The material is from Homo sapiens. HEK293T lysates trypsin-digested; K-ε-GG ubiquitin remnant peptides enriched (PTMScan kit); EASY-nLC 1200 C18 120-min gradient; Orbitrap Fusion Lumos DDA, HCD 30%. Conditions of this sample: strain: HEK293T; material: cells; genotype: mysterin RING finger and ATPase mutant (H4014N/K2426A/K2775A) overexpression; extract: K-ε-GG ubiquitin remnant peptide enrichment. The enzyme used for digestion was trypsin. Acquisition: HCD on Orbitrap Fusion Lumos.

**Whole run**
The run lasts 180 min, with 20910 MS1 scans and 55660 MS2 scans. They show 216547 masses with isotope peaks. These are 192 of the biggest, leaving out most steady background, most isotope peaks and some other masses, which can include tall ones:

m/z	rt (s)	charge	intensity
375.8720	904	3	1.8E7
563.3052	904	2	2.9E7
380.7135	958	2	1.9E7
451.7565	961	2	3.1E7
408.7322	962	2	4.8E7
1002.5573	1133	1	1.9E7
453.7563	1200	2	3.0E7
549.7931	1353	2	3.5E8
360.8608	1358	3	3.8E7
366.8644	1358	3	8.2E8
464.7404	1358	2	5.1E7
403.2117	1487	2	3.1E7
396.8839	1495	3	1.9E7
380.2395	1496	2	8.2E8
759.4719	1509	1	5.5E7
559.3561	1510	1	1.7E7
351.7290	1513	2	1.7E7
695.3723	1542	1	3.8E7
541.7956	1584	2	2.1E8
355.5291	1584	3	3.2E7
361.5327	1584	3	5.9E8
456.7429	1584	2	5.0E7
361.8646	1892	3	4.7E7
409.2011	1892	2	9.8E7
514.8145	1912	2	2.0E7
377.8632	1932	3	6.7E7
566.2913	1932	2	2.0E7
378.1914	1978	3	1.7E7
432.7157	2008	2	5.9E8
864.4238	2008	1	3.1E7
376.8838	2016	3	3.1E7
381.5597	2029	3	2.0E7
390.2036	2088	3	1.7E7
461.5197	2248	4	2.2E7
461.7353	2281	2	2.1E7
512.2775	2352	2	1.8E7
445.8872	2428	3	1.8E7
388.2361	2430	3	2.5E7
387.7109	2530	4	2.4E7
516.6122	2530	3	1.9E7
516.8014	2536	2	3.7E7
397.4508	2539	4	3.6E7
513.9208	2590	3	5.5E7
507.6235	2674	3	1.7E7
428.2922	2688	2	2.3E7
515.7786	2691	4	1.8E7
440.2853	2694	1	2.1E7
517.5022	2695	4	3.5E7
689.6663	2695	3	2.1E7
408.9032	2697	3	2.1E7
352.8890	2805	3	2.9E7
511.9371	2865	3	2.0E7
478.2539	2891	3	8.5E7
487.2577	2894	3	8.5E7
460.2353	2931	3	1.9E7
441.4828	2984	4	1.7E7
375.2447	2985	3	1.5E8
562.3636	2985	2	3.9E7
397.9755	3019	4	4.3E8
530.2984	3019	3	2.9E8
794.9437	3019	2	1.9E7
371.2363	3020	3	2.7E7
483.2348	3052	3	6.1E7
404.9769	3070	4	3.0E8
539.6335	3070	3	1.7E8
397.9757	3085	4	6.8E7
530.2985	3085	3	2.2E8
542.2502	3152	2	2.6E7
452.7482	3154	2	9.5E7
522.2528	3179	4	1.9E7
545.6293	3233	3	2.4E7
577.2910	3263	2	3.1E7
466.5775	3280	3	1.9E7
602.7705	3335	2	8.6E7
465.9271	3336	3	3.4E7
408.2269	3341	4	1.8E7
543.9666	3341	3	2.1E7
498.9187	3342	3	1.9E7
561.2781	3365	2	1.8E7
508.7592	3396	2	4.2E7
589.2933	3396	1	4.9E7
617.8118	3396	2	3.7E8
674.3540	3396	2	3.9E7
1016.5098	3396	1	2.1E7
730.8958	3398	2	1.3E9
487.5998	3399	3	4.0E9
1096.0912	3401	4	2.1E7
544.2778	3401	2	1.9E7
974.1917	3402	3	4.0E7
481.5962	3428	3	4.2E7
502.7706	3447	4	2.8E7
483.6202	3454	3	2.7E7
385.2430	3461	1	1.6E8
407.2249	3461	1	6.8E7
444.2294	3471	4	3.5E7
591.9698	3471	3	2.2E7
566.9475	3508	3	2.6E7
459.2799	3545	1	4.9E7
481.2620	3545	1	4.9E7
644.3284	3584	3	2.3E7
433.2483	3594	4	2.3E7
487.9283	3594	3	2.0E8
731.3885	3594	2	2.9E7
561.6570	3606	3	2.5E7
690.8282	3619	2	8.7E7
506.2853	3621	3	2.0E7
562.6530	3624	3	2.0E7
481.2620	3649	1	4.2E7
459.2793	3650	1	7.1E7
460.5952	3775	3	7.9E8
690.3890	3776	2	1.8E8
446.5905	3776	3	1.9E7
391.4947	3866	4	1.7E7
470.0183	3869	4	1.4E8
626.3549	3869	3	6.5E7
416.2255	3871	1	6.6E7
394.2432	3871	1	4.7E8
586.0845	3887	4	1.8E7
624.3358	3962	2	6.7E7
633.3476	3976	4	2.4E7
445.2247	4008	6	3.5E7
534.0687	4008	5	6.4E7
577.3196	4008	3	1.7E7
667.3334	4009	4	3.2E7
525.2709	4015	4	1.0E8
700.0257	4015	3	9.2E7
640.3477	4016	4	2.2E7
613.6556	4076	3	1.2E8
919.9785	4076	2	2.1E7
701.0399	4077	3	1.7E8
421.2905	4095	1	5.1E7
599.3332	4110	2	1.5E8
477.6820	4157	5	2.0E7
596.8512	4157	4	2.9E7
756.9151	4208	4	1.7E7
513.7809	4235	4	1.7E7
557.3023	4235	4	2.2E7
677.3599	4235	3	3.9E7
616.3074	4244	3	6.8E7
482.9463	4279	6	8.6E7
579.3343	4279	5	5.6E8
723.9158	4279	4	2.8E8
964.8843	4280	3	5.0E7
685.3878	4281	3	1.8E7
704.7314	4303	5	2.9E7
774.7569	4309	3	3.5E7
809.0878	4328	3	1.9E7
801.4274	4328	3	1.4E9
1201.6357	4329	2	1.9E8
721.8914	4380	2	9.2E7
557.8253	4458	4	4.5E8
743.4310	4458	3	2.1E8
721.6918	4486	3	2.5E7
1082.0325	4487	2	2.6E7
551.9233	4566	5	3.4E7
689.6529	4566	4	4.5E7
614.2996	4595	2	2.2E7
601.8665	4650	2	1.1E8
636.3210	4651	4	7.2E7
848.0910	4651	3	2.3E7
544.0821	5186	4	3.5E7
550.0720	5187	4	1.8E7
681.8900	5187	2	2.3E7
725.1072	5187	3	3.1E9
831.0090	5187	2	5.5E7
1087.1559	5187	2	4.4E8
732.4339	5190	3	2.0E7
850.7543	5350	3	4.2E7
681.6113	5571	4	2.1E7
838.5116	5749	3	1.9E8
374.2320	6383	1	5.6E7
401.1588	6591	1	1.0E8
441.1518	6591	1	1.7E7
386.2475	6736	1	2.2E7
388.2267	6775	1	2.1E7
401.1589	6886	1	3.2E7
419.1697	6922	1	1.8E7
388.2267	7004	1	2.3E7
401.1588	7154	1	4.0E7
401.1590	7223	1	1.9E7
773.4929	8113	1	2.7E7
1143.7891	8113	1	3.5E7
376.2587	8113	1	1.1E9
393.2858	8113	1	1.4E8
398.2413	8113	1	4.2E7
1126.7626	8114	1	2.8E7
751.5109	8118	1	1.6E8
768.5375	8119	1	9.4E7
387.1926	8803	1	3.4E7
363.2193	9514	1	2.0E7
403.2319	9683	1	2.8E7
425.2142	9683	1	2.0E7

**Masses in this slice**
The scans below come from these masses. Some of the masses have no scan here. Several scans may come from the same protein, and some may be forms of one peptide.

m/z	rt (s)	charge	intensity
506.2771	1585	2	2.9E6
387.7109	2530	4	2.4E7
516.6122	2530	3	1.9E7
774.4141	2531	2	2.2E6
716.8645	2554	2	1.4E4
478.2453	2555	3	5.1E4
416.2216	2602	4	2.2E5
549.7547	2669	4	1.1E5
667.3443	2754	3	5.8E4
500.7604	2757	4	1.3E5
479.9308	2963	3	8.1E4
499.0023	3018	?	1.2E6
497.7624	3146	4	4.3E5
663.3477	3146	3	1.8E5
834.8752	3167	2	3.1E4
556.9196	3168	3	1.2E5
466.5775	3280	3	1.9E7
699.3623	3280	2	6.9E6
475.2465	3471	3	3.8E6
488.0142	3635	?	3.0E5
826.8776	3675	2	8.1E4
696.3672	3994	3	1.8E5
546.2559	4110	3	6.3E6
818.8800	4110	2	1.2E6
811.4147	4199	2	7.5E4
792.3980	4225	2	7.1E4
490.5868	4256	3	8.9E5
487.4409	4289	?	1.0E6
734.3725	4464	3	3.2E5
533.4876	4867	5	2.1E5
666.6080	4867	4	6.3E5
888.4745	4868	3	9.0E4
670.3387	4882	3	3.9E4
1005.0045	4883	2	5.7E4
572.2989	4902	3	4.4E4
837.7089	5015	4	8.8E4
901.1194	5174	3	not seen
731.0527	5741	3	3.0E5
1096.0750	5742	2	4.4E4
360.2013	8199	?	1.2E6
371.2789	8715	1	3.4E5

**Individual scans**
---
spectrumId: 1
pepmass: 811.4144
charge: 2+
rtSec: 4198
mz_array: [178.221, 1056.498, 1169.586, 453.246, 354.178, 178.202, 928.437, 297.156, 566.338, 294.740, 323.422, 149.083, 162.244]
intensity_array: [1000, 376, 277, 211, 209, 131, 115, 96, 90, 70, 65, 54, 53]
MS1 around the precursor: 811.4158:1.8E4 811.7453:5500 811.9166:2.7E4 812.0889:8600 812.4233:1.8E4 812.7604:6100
Best match: [Gln->pyro-Glu]-QK[GG]VIGAGEFGEVYK
Certainty: 0.90
Protein: Ephrin type-A receptor 2 (EPHA2, P29317)
Assigned peaks: {"354.178": "b2", "453.246": "b3", "928.437": "y8", "1056.498": "y10", "1169.586": "y11"}

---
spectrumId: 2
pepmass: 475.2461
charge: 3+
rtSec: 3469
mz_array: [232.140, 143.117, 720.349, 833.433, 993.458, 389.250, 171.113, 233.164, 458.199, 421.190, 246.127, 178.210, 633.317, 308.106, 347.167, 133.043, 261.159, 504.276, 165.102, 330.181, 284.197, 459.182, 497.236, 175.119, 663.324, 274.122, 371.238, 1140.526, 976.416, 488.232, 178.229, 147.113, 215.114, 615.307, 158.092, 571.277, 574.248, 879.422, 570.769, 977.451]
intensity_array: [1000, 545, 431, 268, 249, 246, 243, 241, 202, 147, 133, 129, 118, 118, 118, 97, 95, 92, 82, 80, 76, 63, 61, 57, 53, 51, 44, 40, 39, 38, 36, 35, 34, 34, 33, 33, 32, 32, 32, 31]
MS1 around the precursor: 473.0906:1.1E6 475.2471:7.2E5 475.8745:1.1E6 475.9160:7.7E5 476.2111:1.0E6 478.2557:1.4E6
Best match: AVLFC[Carbamidomethyl]LSEDK[GG]K
Certainty: 0.98
Protein: Cofilin-1 (CFL1, P23528)
Assigned peaks: {"133.043": "immonium C(cam)", "143.117": "a2", "147.113": "y1", "171.113": "b2", "233.164": "int. LF-CO", "246.127": "int. C[Carbamidomethyl]L-CO", "261.159": "int. LF", "274.122": "int. C[Carbamidomethyl]L", "284.197": "b3", "308.106": "int. FC[Carbamidomethyl]", "371.238": "y2-H2O", "389.250": "y2", "421.190": "int. LFC[Carbamidomethyl]", "488.232": "y7-H2O²⁺", "497.236": "y7²⁺", "504.276": "y3", "570.769": "y8²⁺", "574.248": "int. SEDK[GG]", "615.307": "y4-H2O", "633.317": "y4", "720.349": "y5", "833.433": "y6", "993.458": "y7", "1140.526": "y8"}

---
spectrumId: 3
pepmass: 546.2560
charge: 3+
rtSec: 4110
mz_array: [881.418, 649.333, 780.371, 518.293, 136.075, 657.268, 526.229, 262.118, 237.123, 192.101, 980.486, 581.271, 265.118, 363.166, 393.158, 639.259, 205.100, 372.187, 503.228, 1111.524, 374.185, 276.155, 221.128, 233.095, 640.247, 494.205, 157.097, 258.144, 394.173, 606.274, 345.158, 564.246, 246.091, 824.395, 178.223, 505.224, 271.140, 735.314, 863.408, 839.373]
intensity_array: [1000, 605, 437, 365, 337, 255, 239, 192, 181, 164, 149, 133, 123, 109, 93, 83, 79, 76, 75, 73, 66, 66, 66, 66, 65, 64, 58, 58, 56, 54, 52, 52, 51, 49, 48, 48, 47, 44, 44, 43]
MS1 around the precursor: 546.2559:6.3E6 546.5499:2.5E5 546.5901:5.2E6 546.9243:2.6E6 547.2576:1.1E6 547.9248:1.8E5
Best match: YTFNMVTMMK[GG]EK
Certainty: 0.99
Protein: Ubiquitin carboxyl-terminal hydrolase 34 (USP34, Q70CQ2)
Assigned peaks: {"136.075": "immonium Y", "205.100": "int. TM-CO", "233.095": "int. TM", "237.123": "a2", "246.091": "int. NM", "258.144": "y2-H2O", "262.118": "int. FN", "265.118": "b2", "276.155": "y2", "345.158": "int. NMV", "363.166": "int. TFN", "372.187": "int. K[GG]E", "374.185": "int. MK[GG]", "393.158": "int. FNM", "394.173": "b3-H2O", "494.205": "int. TFNM", "503.228": "int. MK[GG]E", "505.224": "int. MMK[GG]", "518.293": "y3", "526.229": "b4", "606.274": "int. TMMK[GG]", "639.259": "b5-H2O", "640.247": "b5-NH3", "649.333": "y4", "657.268": "b5", "780.371": "y5", "839.373": "b7-H2O", "863.408": "y6-H2O", "881.418": "y6", "980.486": "y7", "1111.524": "y8"}

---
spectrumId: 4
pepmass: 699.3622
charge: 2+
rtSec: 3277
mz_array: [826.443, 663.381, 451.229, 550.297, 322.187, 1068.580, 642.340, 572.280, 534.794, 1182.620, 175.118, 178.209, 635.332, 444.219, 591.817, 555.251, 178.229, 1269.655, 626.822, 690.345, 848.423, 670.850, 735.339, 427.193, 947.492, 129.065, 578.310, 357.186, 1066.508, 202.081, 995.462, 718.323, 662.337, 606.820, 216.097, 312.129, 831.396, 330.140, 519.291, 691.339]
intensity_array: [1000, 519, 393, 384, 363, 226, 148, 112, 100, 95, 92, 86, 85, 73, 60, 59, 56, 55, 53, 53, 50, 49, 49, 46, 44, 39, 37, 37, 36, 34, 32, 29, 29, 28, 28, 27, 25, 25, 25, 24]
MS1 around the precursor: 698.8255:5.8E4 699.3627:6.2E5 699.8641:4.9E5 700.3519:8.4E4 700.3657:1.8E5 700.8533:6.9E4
Best match: GASNK[GG]YLVEFR
Certainty: 0.99
Protein: Proteasomal ubiquitin receptor ADRM1 (ADRM1, Q16186)
Assigned peaks: {"129.065": "b2", "175.118": "y1", "202.081": "int. SN", "216.097": "b3", "312.129": "b4-H2O", "322.187": "y2", "330.140": "b4", "357.186": "int. NK[GG]", "444.219": "int. SNK[GG]", "451.229": "y3", "519.291": "int. K[GG]YL", "534.794": "y7²⁺", "550.297": "y4", "555.251": "b5-NH3", "572.280": "b5", "591.817": "y8²⁺", "626.822": "y9-NH3²⁺", "635.332": "y9²⁺", "662.337": "y10-NH3²⁺", "663.381": "y5", "670.850": "y10²⁺", "735.339": "b6", "826.443": "y6", "831.396": "b7-NH3", "848.423": "b7", "947.492": "b8", "1068.580": "y7", "1182.620": "y8", "1269.655": "y9"}

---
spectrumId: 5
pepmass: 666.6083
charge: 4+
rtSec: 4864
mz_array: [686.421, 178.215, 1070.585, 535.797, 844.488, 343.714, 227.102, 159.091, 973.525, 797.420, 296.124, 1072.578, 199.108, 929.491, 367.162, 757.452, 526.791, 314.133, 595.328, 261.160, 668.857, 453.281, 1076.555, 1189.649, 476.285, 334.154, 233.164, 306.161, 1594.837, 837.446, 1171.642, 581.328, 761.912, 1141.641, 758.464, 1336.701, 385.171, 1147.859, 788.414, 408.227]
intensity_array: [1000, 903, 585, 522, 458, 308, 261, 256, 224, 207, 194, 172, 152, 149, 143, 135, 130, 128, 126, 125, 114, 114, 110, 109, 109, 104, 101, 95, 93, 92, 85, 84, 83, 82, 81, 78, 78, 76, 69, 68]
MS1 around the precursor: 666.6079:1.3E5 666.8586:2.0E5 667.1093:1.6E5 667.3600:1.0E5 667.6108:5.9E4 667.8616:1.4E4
Best match: ESKKEDLVFIFWAPESAPLK[GG]SK
Certainty: 0.98
Protein: Cofilin-1 (CFL1, P23528) (or a close relative)
Assigned peaks: {"159.091": "immonium W", "199.108": "int. PE-CO", "227.102": "int. PE", "233.164": "int. FI-CO", "261.160": "int. FI", "296.124": "int. PES-H2O", "306.161": "int. FW-CO", "314.133": "int. PES", "334.154": "int. FW", "343.714": "y5²⁺", "385.171": "int. APES", "408.227": "int. FIF", "453.281": "int. PLK[GG]", "476.285": "y3", "526.791": "y9-H2O²⁺", "535.797": "y9²⁺", "595.328": "b10²⁺", "668.857": "b11²⁺", "686.421": "y5", "757.452": "y6", "761.912": "b12²⁺", "788.414": "b13-H2O²⁺", "797.420": "b13²⁺", "837.446": "b14-NH3²⁺", "844.488": "y7", "929.491": "b8", "973.525": "y8", "1070.585": "y9", "1076.555": "b9", "1141.641": "y10", "1171.642": "b10-H2O", "1189.649": "b10", "1336.701": "b11"}

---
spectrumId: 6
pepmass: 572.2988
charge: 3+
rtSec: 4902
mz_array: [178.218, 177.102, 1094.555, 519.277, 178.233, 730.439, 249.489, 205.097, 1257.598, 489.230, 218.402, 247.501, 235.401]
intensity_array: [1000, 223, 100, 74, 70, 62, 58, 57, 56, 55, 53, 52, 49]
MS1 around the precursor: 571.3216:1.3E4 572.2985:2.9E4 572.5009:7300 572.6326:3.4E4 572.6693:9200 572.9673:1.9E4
Best match: GFGFVLFK[GG]DAASVDK
Certainty: 0.60
Alternative assignments: something unlisted, probability 0.40
Protein: Heterogeneous nuclear ribonucleoprotein D-like (HNRNPDL, O14979), if the peptide is right
Assigned peaks: {"177.102": "a2", "205.097": "b2", "519.277": "y5", "1094.555": "y9"}

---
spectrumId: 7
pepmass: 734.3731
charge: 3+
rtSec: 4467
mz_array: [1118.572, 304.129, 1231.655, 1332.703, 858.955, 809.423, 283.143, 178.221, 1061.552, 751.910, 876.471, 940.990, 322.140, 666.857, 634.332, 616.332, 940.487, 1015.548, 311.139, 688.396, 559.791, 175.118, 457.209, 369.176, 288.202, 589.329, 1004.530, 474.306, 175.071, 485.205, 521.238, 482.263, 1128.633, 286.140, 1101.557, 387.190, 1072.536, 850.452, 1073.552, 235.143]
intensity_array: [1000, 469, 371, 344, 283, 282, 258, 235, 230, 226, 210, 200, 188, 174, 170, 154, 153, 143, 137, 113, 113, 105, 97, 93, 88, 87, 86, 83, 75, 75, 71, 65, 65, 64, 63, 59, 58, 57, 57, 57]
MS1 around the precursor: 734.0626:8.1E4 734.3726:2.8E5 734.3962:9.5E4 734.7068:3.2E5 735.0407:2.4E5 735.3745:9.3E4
Best match: no peptide assigned

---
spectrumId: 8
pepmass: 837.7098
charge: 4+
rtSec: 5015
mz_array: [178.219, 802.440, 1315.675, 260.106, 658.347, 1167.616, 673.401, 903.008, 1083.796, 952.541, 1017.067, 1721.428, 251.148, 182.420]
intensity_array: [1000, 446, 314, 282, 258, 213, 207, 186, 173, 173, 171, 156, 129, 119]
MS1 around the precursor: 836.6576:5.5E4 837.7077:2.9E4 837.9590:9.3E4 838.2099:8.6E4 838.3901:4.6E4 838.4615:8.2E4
Best match: MQIFVKTLTGKTITLEVEPSDTIENVK[GG]AK
Certainty: 0.50
Alternative assignments: MQIFVKTLTGKTITLEVEPSDTIENVKAK[GG], probability 0.10; something unlisted, probability 0.40
These differ only in where the modification sits.
Protein: Ubiquitin-ribosomal protein eS31 fusion protein (RPS27A, P62979) (or a close relative), if the peptide is right
Assigned peaks (first sequence): {"260.106": "b2", "658.347": "y11²⁺", "673.401": "y5", "802.440": "y6", "903.008": "b16²⁺", "952.541": "b17²⁺", "1017.067": "b18²⁺", "1315.675": "y11"}

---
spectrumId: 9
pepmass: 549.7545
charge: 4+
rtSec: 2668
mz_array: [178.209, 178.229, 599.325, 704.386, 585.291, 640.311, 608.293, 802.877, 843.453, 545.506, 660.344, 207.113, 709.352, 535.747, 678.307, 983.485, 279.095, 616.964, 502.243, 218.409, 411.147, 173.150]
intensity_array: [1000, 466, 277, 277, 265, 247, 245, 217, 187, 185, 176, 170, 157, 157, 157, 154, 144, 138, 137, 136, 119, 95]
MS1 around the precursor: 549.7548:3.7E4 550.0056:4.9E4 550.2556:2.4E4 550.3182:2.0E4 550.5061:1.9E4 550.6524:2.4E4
Best match: YDAK[GG]C[Carbamidomethyl]TKPDC[Carbamidomethyl]PFTHVSR
Certainty: 0.65
Alternative assignments: YDAKC[Carbamidomethyl]TK[GG]PDC[Carbamidomethyl]PFTHVSR, probability 0.25
These differ only in where the modification sits.
Protein: Zinc finger CCCH domain-containing protein 14 (ZC3H14, Q6PJT7)
Assigned peaks (first sequence): {"279.095": "b2", "502.243": "y8²⁺", "545.506": "parent-NH3⁴⁺", "599.325": "y5", "608.293": "y10²⁺", "678.307": "y16³⁺", "802.877": "y13²⁺", "843.453": "y7"}

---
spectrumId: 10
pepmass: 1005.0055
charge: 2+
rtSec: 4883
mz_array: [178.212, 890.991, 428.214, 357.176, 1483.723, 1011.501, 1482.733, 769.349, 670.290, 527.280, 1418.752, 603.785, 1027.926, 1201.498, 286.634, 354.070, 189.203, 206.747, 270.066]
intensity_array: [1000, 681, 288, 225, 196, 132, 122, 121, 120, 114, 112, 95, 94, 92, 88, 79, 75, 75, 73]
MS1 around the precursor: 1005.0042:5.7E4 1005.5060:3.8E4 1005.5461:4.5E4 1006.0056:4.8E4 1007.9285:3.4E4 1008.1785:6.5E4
Best match: [Acetyl]-ASGVAVSDGVIK[GG]VFNDM[Oxidation]K
Certainty: 0.90
Protein: Cofilin-1 (CFL1, P23528)
Assigned peaks: {"357.176": "b4", "428.214": "b5", "527.280": "b6", "670.290": "y5", "769.349": "y6", "1011.501": "y7", "1482.733": "y12", "1483.723": "y12 isotope"}

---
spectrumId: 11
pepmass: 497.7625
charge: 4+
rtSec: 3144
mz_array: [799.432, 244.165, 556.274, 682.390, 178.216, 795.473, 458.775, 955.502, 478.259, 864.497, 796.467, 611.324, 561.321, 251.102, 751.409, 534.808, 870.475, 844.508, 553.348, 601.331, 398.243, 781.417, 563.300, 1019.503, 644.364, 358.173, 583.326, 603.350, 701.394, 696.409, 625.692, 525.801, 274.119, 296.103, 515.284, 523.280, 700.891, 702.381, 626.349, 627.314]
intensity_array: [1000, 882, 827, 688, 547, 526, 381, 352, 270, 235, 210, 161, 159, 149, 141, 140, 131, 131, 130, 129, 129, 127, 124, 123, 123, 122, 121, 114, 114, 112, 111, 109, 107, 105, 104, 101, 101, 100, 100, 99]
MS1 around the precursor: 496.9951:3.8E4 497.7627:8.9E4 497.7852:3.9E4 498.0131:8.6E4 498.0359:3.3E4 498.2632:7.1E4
Best match: VSRPLELC[Carbamidomethyl]YAPTK[GG]DPK
Certainty: 0.99
Protein: E3 ubiquitin-protein ligase RING1 (RING1, Q06587)
Assigned peaks: {"244.165": "y2", "358.173": "int. K[GG]D", "398.243": "b7²⁺", "478.259": "b8²⁺", "553.348": "b5", "556.274": "int. PTK[GG]D", "583.326": "y4-H2O", "601.331": "y4", "682.390": "b6", "702.381": "y5", "781.417": "y6-H2O", "795.473": "b7", "799.432": "y6", "870.475": "y7", "955.502": "b8"}

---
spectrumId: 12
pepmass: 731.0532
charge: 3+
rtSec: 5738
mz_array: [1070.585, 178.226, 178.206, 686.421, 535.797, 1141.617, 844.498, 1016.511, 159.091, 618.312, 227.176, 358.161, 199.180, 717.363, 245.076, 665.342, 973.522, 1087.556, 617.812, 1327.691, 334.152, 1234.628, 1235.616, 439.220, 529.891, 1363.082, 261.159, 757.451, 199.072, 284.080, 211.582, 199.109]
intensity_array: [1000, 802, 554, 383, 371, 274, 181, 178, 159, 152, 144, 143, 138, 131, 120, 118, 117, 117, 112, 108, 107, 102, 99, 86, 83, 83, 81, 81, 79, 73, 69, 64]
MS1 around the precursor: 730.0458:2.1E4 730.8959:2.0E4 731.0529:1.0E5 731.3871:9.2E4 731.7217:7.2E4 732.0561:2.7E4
Relative to scan 5, the neutral mass is about 472.27 Da lighter. Shared peaks include scan 5's y5, y6, y7, y8, y9, y9²⁺ and y10.
Best match: EDLVFIFWAPESAPLK[GG]SK
Certainty: 0.95
Protein: Cofilin-1 (CFL1, P23528) (or a close relative)
Assigned peaks: {"159.091": "immonium W", "245.076": "b2", "261.159": "int. FI", "334.152": "int. FW", "358.161": "b3", "439.220": "b4-H2O", "535.797": "y9²⁺", "686.421": "y5", "757.451": "y6", "844.498": "y7", "973.522": "y8", "1070.585": "y9", "1141.617": "y10", "1327.691": "y11"}

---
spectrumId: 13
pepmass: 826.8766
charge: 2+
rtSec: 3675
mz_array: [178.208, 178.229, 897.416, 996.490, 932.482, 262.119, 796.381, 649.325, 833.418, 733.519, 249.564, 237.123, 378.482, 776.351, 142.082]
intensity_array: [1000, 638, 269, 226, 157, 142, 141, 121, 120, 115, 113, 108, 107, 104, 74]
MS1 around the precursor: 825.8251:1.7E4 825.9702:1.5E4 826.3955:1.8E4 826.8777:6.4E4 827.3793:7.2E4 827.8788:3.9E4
Compared with scan 3, the neutral mass is about 15.99 Da heavier. Recurring here: that scan's y4. Shifted by that mass: scan 3's y5 to 796.381, y6 to 897.416, y7 to 996.490.
Best match: YTFNMVTM[Oxidation]MK[GG]EK
Certainty: 0.50
Alternative assignments: YTFNMVTMM[Oxidation]K[GG]EK, probability 0.35; YTFNMVTM[Oxidation]MKEK[GG], probability 0.05
These differ only in where the modification sits.
Protein: Ubiquitin carboxyl-terminal hydrolase 34 (USP34, Q70CQ2)
Assigned peaks (first sequence): {"237.123": "a2", "649.325": "y4", "796.381": "y5", "833.418": "y6-CH4SO", "897.416": "y6", "932.482": "y7-CH4SO", "996.490": "y7"}

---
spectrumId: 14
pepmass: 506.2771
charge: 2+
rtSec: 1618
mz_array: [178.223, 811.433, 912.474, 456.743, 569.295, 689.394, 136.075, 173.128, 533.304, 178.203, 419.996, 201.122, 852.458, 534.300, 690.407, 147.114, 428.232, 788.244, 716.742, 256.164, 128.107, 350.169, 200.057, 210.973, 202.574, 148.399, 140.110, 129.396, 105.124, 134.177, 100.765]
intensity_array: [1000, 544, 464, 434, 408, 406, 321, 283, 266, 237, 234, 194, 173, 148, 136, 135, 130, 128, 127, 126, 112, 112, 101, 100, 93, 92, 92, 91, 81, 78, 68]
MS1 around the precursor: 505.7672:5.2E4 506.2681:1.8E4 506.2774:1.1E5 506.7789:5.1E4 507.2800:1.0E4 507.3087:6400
Best match: no confident match

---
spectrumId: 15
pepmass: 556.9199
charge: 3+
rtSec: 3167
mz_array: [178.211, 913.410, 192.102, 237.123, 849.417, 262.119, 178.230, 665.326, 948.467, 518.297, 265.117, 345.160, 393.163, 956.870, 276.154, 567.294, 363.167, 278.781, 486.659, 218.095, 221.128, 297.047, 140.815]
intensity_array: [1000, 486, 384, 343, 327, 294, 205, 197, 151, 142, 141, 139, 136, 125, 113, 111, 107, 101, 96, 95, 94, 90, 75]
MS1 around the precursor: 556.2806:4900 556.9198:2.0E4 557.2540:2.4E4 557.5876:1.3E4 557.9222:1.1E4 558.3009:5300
Against scan 3, the neutral mass is about 31.99 Da heavier. The peaks in common include that scan's b2 and y2. Shifted by that mass: that scan's y6 to 913.410.
Best match: YTFNMVTM[Oxidation]M[Oxidation]K[GG]EK
Certainty: 0.85
Alternative assignments: something unlisted, probability 0.15
Protein: Ubiquitin carboxyl-terminal hydrolase 34 (USP34, Q70CQ2)
Assigned peaks: {"237.123": "a2", "265.117": "b2", "276.154": "y2", "345.160": "int. NMV", "363.167": "int. TFN", "665.326": "y4", "913.410": "y6"}

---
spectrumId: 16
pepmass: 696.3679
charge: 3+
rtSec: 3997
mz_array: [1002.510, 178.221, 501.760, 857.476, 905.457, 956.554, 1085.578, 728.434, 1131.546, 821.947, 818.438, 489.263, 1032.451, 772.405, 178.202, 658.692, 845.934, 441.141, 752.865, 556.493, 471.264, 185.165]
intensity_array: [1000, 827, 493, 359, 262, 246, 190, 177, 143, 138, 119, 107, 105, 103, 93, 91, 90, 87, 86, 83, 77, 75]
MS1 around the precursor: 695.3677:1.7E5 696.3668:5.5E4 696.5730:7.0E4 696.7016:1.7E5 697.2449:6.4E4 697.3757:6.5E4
Best match: GK[GG]TITLEVEPSDTIENVK
Certainty: 0.90
Protein: Ubiquitin-ribosomal protein eS31 fusion protein (RPS27A, P62979) (or a close relative)
Assigned peaks: {"471.264": "y4-H2O", "489.263": "y4", "501.760": "y9²⁺", "728.434": "b6", "818.438": "y7", "857.476": "b7", "905.457": "y8", "956.554": "b8", "1002.510": "y9", "1085.578": "b9", "1131.546": "y10"}

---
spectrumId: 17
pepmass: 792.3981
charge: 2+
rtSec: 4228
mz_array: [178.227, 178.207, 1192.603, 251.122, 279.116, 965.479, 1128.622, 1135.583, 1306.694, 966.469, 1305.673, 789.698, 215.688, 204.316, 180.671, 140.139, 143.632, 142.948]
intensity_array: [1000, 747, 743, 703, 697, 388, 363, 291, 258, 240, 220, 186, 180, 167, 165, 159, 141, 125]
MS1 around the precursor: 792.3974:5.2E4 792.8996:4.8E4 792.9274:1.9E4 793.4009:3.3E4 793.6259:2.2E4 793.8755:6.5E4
Best match: MFIGGLSWDTSK[GG]K
Certainty: 0.80
Alternative assignments: MFIGGLSWDTSKK[GG], probability 0.10
These differ only in where the modification sits.
Protein: Heterogeneous nuclear ribonucleoprotein D-like (HNRNPDL, O14979)
Assigned peaks (first sequence): {"251.122": "a2", "279.116": "b2", "965.479": "y7", "1135.583": "y9", "1192.603": "y10", "1305.673": "y11"}

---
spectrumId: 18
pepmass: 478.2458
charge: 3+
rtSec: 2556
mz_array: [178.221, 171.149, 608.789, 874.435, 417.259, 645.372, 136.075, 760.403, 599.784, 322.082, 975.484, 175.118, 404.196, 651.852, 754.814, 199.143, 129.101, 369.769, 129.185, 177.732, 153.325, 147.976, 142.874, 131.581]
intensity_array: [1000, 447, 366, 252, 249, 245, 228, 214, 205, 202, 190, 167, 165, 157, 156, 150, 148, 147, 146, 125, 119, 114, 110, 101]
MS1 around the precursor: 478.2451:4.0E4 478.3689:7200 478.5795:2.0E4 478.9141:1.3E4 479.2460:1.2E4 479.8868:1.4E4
Best match: VVQMTNDDIK[GG]R
Certainty: 0.99
Protein: Ephrin type-A receptor 2 (EPHA2, P29317)
Assigned peaks: {"171.149": "a2", "175.118": "y1", "199.143": "b2", "417.259": "y2", "608.789": "y9-H2O²⁺", "645.372": "y4", "760.403": "y5", "874.435": "y6", "975.484": "y7"}

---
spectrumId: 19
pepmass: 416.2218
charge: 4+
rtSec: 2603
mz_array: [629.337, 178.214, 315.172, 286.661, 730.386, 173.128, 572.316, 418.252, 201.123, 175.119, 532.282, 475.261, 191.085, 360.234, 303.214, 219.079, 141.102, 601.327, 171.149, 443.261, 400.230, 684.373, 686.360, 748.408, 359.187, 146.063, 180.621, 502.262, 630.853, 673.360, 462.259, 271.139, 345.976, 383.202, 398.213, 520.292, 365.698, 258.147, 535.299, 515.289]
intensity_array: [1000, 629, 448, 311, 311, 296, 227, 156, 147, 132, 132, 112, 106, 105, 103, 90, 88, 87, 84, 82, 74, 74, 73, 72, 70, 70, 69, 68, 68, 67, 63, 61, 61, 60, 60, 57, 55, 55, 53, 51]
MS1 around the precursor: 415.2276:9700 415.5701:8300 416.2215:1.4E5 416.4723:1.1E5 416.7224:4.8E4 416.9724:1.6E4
Best match: MSLK[GG]GTTVTPDK[GG]R
Certainty: 0.40
Alternative assignments: something unlisted, probability 0.60
Protein: Proteasomal ubiquitin receptor ADRM1 (ADRM1, Q16186), if the peptide is right
Assigned peaks: {"175.119": "y1", "191.085": "a2", "219.079": "b2", "315.172": "y4²⁺", "365.698": "y5²⁺", "400.230": "y2-NH3", "443.261": "int. SLK[GG]", "502.262": "int. K[GG]GTT", "532.282": "y3", "629.337": "y4", "730.386": "y5"}

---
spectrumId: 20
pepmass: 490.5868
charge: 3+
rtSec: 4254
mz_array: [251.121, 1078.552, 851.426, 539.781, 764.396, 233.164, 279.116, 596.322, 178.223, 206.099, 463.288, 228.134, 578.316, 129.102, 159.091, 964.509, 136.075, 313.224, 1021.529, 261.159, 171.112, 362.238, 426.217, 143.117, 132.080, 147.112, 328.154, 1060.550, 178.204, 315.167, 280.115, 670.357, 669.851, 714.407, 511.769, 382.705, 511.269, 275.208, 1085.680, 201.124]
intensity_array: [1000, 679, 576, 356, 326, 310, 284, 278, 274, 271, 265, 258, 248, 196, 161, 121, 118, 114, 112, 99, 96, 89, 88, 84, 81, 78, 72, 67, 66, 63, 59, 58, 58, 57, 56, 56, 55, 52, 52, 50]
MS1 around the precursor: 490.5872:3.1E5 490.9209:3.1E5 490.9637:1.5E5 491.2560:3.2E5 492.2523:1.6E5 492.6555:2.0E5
Best match: MFIGGLSWDTSKK
Certainty: 0.99
Protein: Heterogeneous nuclear ribonucleoprotein D-like (HNRNPDL, O14979)
Assigned peaks: {"129.102": "y1-H2O", "143.117": "int. IG-CO", "147.112": "y1", "159.091": "immonium W", "171.112": "int. IG", "201.124": "int. LS", "228.134": "int. IGG", "233.164": "int. FI-CO", "251.121": "a2", "261.159": "int. FI", "275.208": "y2", "279.116": "b2", "315.167": "int. GGLS", "362.238": "y3", "382.705": "y6²⁺", "426.217": "y7²⁺", "463.288": "y4", "511.269": "y9²⁺", "511.769": "y9²⁺ isotope", "539.781": "y10²⁺", "578.316": "y5", "596.322": "y11²⁺", "669.851": "y12²⁺", "670.357": "y12²⁺ isotope", "764.396": "y6", "851.426": "y7", "964.509": "y8", "1021.529": "y9", "1060.550": "y10-H2O", "1078.552": "y10"}

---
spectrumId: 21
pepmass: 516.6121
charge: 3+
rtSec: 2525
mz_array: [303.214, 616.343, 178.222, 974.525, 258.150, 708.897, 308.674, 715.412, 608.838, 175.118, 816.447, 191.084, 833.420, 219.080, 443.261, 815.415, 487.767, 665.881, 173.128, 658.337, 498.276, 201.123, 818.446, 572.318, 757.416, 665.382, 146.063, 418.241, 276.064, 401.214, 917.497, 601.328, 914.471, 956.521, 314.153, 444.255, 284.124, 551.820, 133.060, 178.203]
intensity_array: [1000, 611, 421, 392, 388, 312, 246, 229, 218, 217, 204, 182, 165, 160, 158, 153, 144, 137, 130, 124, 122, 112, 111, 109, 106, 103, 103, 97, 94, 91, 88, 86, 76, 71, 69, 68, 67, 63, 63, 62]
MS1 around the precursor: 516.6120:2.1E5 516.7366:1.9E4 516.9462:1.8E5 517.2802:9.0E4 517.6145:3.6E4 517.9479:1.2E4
Best match: MSLK[GG]GTTVTPDKR
Certainty: 0.99
Protein: Proteasomal ubiquitin receptor ADRM1 (ADRM1, Q16186)
Assigned peaks: {"173.128": "int. SL-CO", "175.118": "y1", "191.084": "a2", "201.123": "int. SL", "219.080": "b2", "258.150": "y4²⁺", "303.214": "y2", "308.674": "y5²⁺", "314.153": "b3-H2O", "401.214": "y3-NH3", "418.241": "y3", "443.261": "int. SLK[GG]", "487.767": "y9²⁺", "608.838": "y10²⁺", "616.343": "y5", "665.382": "y11²⁺", "665.881": "y11²⁺ isotope", "708.897": "y12²⁺", "715.412": "y6", "815.415": "b7-H2O", "816.447": "y7", "833.420": "b7", "914.471": "b8-H2O", "917.497": "y8", "956.521": "y9-H2O", "974.525": "y9"}

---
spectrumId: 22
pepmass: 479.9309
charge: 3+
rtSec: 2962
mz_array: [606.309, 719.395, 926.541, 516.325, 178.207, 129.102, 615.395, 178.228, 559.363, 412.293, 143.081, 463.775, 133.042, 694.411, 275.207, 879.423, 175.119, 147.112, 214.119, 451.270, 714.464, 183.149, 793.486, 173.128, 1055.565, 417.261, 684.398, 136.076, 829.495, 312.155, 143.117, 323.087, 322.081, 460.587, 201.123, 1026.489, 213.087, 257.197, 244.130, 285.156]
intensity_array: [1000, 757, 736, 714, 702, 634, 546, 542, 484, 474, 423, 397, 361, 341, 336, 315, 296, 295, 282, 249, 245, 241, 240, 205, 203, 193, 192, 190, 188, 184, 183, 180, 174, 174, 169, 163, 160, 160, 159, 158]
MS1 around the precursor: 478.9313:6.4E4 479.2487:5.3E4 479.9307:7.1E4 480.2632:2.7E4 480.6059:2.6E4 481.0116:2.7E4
Best match: KAVLFC[Carbamidomethyl]LSEDKK
Certainty: 0.99
Protein: Cofilin-1 (CFL1, P23528)
Assigned peaks: {"129.102": "y1-H2O", "133.042": "immonium C(cam)", "147.112": "y1", "257.197": "y2-H2O", "275.207": "y2", "412.293": "b4", "559.363": "b5", "606.309": "y5", "719.395": "b6", "879.423": "y7", "1026.489": "y8"}

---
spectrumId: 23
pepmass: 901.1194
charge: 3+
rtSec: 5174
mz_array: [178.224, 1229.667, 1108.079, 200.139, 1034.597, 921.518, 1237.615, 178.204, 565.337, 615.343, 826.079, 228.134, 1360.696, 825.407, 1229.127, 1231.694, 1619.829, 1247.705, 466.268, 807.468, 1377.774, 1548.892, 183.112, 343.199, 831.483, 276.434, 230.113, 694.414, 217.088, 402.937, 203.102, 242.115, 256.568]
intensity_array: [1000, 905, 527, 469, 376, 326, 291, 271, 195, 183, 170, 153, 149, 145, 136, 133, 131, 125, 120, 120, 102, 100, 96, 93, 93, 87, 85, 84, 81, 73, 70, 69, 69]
Best match: NLPENENNETGLENVINK[GG]VATFK
Certainty: 0.90
Protein: E3 ubiquitin-protein ligase UBR1 (UBR1, Q8IWV7)
Assigned peaks: {"200.139": "a2", "228.134": "b2", "466.268": "y4", "565.337": "y5", "615.343": "y10-H2O²⁺", "807.468": "y6", "825.407": "y21³⁺", "921.518": "y7", "1034.597": "y8", "1237.615": "y21²⁺", "1247.705": "y10"}

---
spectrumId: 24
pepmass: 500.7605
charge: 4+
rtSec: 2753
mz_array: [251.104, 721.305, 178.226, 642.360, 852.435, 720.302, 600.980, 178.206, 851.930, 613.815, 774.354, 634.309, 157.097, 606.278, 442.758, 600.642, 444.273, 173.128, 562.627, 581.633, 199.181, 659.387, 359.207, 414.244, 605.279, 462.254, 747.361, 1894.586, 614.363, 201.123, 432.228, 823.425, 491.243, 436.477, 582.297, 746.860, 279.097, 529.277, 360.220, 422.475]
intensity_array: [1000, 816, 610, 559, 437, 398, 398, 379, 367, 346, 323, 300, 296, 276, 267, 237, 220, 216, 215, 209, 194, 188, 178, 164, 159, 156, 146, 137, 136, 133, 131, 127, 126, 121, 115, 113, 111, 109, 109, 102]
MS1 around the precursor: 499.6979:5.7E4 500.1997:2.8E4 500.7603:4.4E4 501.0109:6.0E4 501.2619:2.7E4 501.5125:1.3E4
Best match: ISPPIK[GG]EEETKGDSVEK
Certainty: 0.85
Alternative assignments: ISPPIKEEETK[GG]GDSVEK, probability 0.05
These differ only in where the modification sits.
Protein: Zinc finger CCCH domain-containing protein 14 (ZC3H14, Q6PJT7)
Assigned peaks (first sequence): {"173.128": "a2", "201.123": "b2", "432.228": "y8²⁺", "462.254": "y4", "600.642": "y15³⁺", "600.980": "y15³⁺ isotope", "634.309": "y6", "746.860": "y12²⁺", "747.361": "y12²⁺ isotope", "851.930": "y14²⁺", "852.435": "y14²⁺ isotope"}

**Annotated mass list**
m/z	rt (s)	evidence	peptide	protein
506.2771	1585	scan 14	unknown	-
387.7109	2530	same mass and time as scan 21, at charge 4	MSLK[GG]GTTVTPDKR	ADRM1
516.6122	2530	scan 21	MSLK[GG]GTTVTPDKR	ADRM1
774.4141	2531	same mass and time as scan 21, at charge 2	MSLK[GG]GTTVTPDKR	ADRM1
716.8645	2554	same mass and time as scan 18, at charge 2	VVQMTNDDIK[GG]R	EPHA2
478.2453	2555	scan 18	VVQMTNDDIK[GG]R	EPHA2
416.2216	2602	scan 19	MSLK[GG]GTTVTPDK[GG]R (only a guess)	ADRM1, if the peptide is right
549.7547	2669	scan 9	YDAK[GG]C[Carbamidomethyl]TKPDC[Carbamidomethyl]PFTHVSR (site uncertain)	ZC3H14
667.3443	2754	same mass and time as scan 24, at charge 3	ISPPIK[GG]EEETKGDSVEK (site uncertain)	ZC3H14
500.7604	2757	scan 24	ISPPIK[GG]EEETKGDSVEK (site uncertain)	ZC3H14
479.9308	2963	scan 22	KAVLFC[Carbamidomethyl]LSEDKK	CFL1
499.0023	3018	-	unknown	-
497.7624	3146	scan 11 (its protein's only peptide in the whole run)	VSRPLELC[Carbamidomethyl]YAPTK[GG]DPK	RING1 (rests on one peptide)
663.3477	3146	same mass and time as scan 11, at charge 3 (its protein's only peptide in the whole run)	VSRPLELC[Carbamidomethyl]YAPTK[GG]DPK	RING1 (rests on one peptide)
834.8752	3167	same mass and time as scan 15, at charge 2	YTFNMVTM[Oxidation]M[Oxidation]K[GG]EK	USP34
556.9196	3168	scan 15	YTFNMVTM[Oxidation]M[Oxidation]K[GG]EK	USP34
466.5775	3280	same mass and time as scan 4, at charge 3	GASNK[GG]YLVEFR	ADRM1
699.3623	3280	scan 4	GASNK[GG]YLVEFR	ADRM1
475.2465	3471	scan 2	AVLFC[Carbamidomethyl]LSEDK[GG]K	CFL1
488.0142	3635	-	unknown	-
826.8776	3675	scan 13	YTFNMVTM[Oxidation]MK[GG]EK (site uncertain)	USP34
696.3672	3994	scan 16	GK[GG]TITLEVEPSDTIENVK	RPS27A (or a close relative)
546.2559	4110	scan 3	YTFNMVTMMK[GG]EK	USP34
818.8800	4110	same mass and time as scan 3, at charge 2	YTFNMVTMMK[GG]EK	USP34
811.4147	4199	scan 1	[Gln->pyro-Glu]-QK[GG]VIGAGEFGEVYK	EPHA2
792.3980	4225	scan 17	MFIGGLSWDTSK[GG]K (site uncertain)	HNRNPDL
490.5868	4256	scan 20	MFIGGLSWDTSKK	HNRNPDL
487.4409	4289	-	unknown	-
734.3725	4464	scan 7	unknown	-
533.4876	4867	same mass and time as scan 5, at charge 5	ESKKEDLVFIFWAPESAPLK[GG]SK	CFL1 (or a close relative)
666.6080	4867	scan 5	ESKKEDLVFIFWAPESAPLK[GG]SK	CFL1 (or a close relative)
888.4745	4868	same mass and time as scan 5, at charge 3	ESKKEDLVFIFWAPESAPLK[GG]SK	CFL1 (or a close relative)
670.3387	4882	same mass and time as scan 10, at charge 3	[Acetyl]-ASGVAVSDGVIK[GG]VFNDM[Oxidation]K	CFL1
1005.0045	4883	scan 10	[Acetyl]-ASGVAVSDGVIK[GG]VFNDM[Oxidation]K	CFL1
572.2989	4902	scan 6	GFGFVLFK[GG]DAASVDK (uncertain)	HNRNPDL, if the peptide is right
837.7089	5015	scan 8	MQIFVKTLTGKTITLEVEPSDTIENVK[GG]AK (uncertain)	RPS27A (or a close relative), if the peptide is right
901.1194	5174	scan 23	NLPENENNETGLENVINK[GG]VATFK	UBR1
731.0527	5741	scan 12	EDLVFIFWAPESAPLK[GG]SK	CFL1 (or a close relative)
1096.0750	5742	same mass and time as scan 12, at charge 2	EDLVFIFWAPESAPLK[GG]SK	CFL1 (or a close relative)
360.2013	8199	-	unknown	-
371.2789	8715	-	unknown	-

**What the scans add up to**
- Scans 1 and 18: 2 peptides of Ephrin type-A receptor 2 (EPHA2, P29317). These scans cover residues 616-629 and 936-946 of its 976 residues.
- Scans 2, 5, 10, 12 and 22: 5 peptides of Cofilin-1 (CFL1, P23528). These scans cover residues 2-19, 34-45 and 93-114 of its 166 residues. 2 of the peptides could also come from a close relative.
- Scans 4 and 21: 2 peptides of Proteasomal ubiquitin receptor ADRM1 (ADRM1, Q16186). These scans cover residues 17-27 and 31-43 of its 407 residues. Scan 19 may belong here too.
- Scans 9 and 24: 2 peptides of Zinc finger CCCH domain-containing protein 14 (ZC3H14, Q6PJT7). These scans cover residues 408-424 and 643-659 of its 736 residues.